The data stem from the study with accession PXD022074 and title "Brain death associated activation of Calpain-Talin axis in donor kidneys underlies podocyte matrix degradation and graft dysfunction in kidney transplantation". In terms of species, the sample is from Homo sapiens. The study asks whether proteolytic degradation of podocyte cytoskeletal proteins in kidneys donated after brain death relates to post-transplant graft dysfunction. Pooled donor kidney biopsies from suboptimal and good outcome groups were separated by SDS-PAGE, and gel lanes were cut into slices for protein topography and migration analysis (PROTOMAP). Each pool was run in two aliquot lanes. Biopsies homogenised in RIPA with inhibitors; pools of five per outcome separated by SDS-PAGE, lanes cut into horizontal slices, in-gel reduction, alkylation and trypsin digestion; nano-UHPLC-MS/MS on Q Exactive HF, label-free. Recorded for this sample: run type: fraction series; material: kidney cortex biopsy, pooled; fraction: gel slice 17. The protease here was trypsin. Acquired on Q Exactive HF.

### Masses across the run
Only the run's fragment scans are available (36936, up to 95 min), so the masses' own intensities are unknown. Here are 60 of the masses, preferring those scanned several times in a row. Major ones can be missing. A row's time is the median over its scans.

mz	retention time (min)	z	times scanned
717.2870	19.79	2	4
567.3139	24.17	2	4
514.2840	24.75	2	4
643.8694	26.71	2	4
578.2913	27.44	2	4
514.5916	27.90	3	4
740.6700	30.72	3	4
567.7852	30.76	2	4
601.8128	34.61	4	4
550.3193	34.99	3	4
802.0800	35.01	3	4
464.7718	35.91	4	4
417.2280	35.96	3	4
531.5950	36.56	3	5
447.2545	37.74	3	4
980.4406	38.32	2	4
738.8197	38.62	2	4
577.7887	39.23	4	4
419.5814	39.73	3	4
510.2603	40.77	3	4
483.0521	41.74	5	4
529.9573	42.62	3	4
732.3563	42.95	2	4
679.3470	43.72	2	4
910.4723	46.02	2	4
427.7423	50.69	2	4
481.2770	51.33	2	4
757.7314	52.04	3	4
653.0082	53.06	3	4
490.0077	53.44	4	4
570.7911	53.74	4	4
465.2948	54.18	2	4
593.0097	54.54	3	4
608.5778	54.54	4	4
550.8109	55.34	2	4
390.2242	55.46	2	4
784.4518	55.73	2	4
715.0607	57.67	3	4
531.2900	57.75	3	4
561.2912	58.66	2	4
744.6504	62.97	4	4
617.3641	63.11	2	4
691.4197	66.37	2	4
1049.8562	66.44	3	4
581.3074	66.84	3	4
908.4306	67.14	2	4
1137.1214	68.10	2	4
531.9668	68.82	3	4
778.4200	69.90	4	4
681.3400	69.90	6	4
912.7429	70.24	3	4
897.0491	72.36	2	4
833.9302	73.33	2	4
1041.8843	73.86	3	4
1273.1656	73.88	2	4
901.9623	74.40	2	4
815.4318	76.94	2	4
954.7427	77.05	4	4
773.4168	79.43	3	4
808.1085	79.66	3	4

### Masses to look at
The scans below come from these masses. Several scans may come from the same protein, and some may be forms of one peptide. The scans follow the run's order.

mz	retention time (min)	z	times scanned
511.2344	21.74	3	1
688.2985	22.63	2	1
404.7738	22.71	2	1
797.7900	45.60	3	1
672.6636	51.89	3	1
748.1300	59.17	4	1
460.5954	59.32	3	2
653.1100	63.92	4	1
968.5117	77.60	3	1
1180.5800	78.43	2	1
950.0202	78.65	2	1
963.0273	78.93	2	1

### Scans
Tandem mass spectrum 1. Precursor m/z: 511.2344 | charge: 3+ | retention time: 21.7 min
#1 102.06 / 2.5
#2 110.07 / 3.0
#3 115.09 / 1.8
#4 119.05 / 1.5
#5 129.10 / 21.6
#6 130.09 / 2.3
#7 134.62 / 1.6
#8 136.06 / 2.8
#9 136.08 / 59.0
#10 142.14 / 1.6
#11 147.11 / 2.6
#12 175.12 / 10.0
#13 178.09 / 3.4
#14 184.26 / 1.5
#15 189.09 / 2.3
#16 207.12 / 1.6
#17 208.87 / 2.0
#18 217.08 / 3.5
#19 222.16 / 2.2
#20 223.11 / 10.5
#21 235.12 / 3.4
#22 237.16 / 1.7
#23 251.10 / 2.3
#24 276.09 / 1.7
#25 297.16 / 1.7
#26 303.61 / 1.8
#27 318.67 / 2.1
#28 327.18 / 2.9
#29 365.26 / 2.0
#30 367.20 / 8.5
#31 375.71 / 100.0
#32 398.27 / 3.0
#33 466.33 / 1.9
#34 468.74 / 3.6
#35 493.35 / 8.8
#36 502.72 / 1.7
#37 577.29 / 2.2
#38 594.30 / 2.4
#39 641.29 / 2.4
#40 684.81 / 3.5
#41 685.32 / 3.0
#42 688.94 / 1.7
Candidate: YSETDADPHNARR (0.99)
Fragment ions:
  102.06 immonium E
  110.07 immonium H
  136.08 immonium Y
  175.12 y1
  189.09 int SE-CO
  217.08 int SE
  223.11 a2
  235.12 int PH
  251.10 b2
  318.67 y5-NH3^2
  327.18 y5^2
  367.20 y6-NH3^2
  375.71 y6^2
  468.74 y8^2
  641.29 y11^2
  684.81 y12^2

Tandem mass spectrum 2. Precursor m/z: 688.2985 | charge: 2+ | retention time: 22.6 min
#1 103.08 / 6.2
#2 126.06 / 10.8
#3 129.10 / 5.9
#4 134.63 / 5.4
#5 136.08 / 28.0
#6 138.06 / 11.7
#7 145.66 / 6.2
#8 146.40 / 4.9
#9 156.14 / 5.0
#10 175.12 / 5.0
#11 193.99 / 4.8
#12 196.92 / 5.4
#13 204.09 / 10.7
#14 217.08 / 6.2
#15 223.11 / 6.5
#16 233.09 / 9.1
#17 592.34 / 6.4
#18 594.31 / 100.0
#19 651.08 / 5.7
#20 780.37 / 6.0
Candidate: YSETDADPHNAR (0.90)
Fragment ions:
  136.08 immonium Y
  175.12 y1
  223.11 a2
  233.09 b2-H2O
  594.31 y5
  780.37 y7

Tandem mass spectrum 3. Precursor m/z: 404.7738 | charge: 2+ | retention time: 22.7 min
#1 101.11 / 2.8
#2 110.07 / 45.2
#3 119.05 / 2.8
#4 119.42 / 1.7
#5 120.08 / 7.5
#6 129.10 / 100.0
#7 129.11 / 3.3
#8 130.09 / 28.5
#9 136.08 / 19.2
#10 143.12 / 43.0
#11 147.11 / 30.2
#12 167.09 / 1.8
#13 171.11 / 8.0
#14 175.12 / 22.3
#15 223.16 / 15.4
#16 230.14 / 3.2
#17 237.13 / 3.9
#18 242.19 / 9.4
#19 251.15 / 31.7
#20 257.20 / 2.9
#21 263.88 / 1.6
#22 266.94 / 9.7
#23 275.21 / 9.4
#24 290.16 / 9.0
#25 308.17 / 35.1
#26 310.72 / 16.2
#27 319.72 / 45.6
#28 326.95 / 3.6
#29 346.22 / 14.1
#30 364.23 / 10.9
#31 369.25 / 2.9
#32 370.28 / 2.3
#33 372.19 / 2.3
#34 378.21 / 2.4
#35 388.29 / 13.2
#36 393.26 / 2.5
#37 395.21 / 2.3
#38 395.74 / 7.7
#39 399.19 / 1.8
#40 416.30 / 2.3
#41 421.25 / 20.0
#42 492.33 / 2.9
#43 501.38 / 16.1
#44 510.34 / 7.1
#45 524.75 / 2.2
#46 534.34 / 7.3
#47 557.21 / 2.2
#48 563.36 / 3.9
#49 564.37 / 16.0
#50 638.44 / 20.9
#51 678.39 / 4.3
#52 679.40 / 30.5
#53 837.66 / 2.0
Candidate: AVHLLKK (0.99)
Fragment ions:
  101.11 immonium K
  110.07 immonium H
  129.10 y1-H2O
  130.09 y1-NH3
  143.12 a2
  147.11 y1
  171.11 b2
  223.16 int HL-CO
  237.13 int VH
  242.19 int LK
  251.15 int HL
  257.20 y2-H2O
  275.21 y2
  290.16 b3-H2O
  308.17 b3
  319.72 y5^2
  364.23 int HLL
  369.25 y6^2
  370.28 y3-H2O
  388.29 y3
  393.26 a4
  421.25 b4
  492.33 int HLLK
  501.38 y4
  534.34 b5
  638.44 y5

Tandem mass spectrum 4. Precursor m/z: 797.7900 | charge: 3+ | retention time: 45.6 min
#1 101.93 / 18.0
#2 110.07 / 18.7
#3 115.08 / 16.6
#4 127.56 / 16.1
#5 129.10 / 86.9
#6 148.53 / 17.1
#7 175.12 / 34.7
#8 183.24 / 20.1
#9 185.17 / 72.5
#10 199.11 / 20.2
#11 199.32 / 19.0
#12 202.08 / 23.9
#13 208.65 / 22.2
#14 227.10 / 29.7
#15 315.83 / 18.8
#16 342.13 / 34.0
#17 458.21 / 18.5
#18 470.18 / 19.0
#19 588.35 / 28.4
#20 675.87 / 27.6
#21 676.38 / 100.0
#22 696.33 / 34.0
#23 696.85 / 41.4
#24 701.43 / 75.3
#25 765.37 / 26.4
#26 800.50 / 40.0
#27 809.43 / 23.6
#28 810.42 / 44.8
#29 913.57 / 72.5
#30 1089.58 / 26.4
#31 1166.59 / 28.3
Candidate: IVSGKDYNVTANSKLVIITAGAR as its M+1 isotope (0.90)
Fragment ions:
  175.12 y1
  185.17 a2
  588.35 y6
  701.43 y7
  800.50 y8
  913.57 y9
  1089.58 y21^2

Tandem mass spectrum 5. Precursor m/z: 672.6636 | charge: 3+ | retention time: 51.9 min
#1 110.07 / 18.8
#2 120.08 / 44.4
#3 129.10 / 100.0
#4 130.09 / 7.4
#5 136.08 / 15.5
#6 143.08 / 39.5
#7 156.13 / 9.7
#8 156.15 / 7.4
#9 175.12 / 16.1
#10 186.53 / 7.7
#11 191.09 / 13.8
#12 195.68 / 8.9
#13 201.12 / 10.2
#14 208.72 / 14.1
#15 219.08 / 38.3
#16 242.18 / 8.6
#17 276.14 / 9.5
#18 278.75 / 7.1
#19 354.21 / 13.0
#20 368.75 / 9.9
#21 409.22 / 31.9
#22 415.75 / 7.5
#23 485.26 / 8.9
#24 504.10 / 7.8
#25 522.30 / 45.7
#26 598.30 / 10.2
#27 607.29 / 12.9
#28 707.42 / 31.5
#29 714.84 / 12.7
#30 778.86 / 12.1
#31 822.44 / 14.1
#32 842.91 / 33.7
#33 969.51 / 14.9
Candidate: SMIKEVDEDFDGKLSFR (0.99)
Fragment ions:
  120.08 immonium F
  175.12 y1
  191.09 a2
  201.12 int LS
  219.08 b2
  242.18 int IK
  354.21 y6^2
  409.22 y3
  485.26 y8^2
  522.30 y4
  598.30 y10-H2O^2
  607.29 y10^2
  707.42 y6
  778.86 y13^2
  822.44 y7
  842.91 y14^2
  969.51 y8

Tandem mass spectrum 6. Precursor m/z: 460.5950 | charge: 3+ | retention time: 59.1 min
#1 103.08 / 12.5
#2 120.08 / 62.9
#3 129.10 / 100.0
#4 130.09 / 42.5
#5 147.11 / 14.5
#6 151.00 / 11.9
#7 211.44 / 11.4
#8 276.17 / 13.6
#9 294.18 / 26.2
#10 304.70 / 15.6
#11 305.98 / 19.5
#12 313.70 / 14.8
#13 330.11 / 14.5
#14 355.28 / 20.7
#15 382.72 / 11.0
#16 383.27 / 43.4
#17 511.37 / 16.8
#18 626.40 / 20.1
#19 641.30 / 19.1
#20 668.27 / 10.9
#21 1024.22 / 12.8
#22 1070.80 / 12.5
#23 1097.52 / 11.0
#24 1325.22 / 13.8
Candidate: RLIKDLESMFK (0.99)
Fragment ions:
  120.08 immonium F
  129.10 y1-H2O
  130.09 y1-NH3
  147.11 y1
  276.17 y2-H2O
  294.18 y2
  304.70 b5-H2O^2
  313.70 b5^2
  355.28 a3
  383.27 b3
  511.37 b4
  626.40 b5
  641.30 y5

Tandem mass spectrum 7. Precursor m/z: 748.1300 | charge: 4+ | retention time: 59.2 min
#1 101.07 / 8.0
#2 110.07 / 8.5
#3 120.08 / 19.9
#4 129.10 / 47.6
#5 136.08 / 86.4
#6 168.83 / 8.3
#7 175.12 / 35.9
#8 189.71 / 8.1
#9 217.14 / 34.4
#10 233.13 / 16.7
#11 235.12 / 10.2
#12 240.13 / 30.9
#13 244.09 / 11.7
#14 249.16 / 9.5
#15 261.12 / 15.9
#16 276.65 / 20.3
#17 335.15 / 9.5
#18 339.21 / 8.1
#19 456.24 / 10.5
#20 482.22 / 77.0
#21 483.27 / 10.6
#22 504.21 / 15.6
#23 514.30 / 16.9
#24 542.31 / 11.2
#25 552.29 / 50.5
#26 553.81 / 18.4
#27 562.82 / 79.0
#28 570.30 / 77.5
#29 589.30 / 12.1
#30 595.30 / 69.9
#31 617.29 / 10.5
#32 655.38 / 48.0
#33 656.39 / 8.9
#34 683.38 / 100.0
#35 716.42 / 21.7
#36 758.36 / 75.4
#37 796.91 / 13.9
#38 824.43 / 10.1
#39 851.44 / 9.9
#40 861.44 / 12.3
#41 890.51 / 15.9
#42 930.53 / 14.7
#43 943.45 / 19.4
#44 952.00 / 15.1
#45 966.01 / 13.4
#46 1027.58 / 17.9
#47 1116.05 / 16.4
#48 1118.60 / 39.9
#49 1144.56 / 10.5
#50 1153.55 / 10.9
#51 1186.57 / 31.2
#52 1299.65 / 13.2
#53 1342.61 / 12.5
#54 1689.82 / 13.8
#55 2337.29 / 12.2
Candidate: no peptide assigned

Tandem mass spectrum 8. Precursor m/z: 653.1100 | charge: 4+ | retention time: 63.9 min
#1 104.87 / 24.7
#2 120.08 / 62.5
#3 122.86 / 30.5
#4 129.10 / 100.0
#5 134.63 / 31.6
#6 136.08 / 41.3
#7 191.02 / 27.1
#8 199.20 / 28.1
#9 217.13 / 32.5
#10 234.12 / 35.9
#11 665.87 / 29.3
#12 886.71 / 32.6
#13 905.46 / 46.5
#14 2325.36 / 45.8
Candidate: KKNVEPFTSVLSLPYPFASEINK as its M+1 isotope (0.60)
Fragment ions:
  120.08 immonium F
  129.10 b2^2
  136.08 immonium Y
  665.87 b12^2
  905.46 y8

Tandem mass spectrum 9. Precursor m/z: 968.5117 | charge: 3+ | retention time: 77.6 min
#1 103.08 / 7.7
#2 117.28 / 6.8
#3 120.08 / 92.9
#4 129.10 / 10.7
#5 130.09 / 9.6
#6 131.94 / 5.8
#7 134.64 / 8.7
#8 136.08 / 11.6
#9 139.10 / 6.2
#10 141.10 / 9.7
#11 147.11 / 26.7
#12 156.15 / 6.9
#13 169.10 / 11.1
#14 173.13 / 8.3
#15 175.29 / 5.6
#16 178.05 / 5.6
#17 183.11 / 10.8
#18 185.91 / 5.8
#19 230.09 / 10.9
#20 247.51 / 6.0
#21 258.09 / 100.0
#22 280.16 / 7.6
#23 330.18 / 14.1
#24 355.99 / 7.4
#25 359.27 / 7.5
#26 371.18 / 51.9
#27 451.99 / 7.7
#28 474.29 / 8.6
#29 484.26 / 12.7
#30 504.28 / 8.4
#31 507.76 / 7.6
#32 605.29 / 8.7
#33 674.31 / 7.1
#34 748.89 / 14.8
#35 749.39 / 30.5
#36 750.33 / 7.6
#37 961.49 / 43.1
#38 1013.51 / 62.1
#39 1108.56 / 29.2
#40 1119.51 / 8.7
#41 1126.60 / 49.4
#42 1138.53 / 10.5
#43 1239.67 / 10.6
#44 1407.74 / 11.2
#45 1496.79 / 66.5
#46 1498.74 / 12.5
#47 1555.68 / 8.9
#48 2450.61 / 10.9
Candidate: GLYGIKDDVFLSVPC(+57.02)ILGQN(-17.03)GISDLVK (0.25); GLYGIKDDVFLSVPC(+57.02)ILGQ(-17.03)NGISDLVK (0.15)
The doubt is over which residue is modified.
Fragment ions (first sequence):
  120.08 immonium F
  129.10 y1-H2O
  130.09 y1-NH3
  136.08 immonium Y
  147.11 y1
  230.09 int PC(+57.02)-CO
  258.09 int PC(+57.02)
  359.27 y3
  474.29 y4
  504.28 b5
  748.89 y14^2
  961.49 b9
  1013.51 y10
  1108.56 b10
  1126.60 y11
  1239.67 y12
  1407.74 b13
  1496.79 y14

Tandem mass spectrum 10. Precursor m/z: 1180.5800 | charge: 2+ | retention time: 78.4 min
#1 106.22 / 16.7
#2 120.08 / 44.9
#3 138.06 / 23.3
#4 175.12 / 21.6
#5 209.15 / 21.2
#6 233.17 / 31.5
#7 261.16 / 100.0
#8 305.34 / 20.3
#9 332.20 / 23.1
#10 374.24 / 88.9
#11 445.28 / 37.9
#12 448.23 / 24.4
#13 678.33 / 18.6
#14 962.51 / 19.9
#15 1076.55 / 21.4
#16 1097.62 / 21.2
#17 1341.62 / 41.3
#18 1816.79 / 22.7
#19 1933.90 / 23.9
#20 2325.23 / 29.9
Candidate: IFLAVAN(+0.98)SMAFQNDIFEWSR (0.70); IFLAVANSMAFQNDIFEWSR as its M+1 isotope (0.15)
Deamidation and a 13C precursor both add about 1 Da.
Fragment ions (first sequence):
  120.08 immonium F
  175.12 y1
  233.17 a2
  261.16 b2
  332.20 int FLA
  374.24 b3
  445.28 b4
  448.23 y3
  1341.62 y10
  1816.79 y15

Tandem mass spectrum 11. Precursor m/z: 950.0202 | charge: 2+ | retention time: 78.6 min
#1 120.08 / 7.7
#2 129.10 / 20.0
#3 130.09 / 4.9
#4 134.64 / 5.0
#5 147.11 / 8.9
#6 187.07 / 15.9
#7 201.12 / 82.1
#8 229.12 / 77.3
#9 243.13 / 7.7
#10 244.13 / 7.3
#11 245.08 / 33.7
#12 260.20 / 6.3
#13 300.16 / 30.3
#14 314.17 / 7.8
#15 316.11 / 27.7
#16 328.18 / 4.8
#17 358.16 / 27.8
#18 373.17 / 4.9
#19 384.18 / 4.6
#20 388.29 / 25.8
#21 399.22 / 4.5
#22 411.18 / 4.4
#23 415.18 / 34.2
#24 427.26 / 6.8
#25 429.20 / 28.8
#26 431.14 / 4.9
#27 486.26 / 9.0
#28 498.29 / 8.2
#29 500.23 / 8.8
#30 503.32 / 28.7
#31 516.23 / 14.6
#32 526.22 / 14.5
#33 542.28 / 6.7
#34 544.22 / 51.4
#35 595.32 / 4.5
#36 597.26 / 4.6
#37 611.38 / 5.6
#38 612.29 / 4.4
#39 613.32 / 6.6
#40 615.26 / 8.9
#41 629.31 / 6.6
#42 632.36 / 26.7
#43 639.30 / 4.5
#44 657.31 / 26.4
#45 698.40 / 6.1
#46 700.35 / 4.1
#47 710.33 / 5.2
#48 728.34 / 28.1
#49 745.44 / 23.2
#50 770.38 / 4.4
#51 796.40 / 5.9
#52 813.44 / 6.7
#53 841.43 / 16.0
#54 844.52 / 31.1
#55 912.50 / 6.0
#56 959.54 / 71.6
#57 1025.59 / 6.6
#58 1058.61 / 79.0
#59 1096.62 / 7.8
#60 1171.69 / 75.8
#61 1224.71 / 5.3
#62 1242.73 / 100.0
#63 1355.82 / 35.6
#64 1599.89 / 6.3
Candidate: DLADELALVDVIEDKLK (0.99)
Fragment ions:
  129.10 y1-H2O
  130.09 y1-NH3
  147.11 y1
  187.07 int AD
  201.12 a2
  229.12 b2
  243.13 int EL
  244.13 int DK
  245.08 int DE
  260.20 y2
  300.16 b3
  314.17 int ELA
  316.11 int ADE
  328.18 int LVD
  358.16 int DEL
  373.17 int EDK
  388.29 y3
  399.22 int ALVD
  415.18 b4
  427.26 int ELAL
  429.20 int LADE
  486.26 int IEDK
  503.32 y4
  516.23 a5
  526.22 b5-H2O
  544.22 b5
  629.31 a6
  632.36 y5
  639.30 b6-H2O
  657.31 b6
  700.35 a7
  710.33 b7-H2O
  728.34 b7
  745.44 y6
  813.44 a8
  841.43 b8
  844.52 y7
  959.54 y8
  1058.61 y9
  1171.69 y10
  1224.71 y11-H2O
  1242.73 y11
  1355.82 y12
  1599.89 y14

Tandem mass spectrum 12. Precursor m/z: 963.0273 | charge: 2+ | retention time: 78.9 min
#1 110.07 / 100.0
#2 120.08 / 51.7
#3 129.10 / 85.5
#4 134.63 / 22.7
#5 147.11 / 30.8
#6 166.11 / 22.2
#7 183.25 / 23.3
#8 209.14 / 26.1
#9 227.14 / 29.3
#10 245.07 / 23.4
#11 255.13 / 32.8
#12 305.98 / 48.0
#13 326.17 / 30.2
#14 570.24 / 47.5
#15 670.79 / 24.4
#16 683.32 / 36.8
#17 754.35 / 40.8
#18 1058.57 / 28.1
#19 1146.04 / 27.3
Candidate: (+26.02)-DLADELALVDVIEDKLK (0.40)
Fragment ions:
  129.10 y1-H2O
  147.11 y1
  227.14 a2
  255.13 b2
  326.17 b3
  570.24 b5
  683.32 b6
  754.35 b7

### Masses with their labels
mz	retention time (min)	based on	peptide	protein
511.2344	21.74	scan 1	YSETDADPHNARR	SCD5
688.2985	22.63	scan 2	YSETDADPHNAR	SCD5
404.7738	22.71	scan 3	AVHLLKK	MRPL1
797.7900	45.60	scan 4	IVSGKDYNVTANSKLVIITAGAR as its M+1 isotope	LDHA
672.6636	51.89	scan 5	SMIKEVDEDFDGKLSFR	EFHD1
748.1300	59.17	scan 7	unknown	-
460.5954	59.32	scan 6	RLIKDLESMFK	EFHD1
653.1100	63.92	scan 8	KKNVEPFTSVLSLPYPFASEINK as its M+1 isotope (uncertain)	MRPL1, if the peptide is right
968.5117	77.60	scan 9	GLYGIKDDVFLSVPC(+57.02)ILGQN(-17.03)GISDLVK (only a guess)	LDHA, if the peptide is right
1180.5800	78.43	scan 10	IFLAVAN(+0.98)SMAFQNDIFEWSR (uncertain)	SCD5
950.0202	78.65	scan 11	DLADELALVDVIEDKLK	LDHA
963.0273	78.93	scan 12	(+26.02)-DLADELALVDVIEDKLK (only a guess)	LDHA, if the peptide is right

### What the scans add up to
- Scans 1, 2 and 10: 3 peptides of Stearoyl-CoA desaturase 5 (SCD5, Q86SK9). These scans cover residues 110-129 and 137-149 of its 330 residues.
- Scans 4 and 11: 2 peptides of L-lactate dehydrogenase A chain (LDHA, P00338). These scans cover residues 43-59 and 77-99 of its 332 residues. Scans 9 and 12 may belong here too.
- Scans 5 and 6: 2 peptides of EF-hand domain-containing protein D1 (EFHD1, Q9BUP0). These scans cover residues 90-100 and 133-149 of its 239 residues.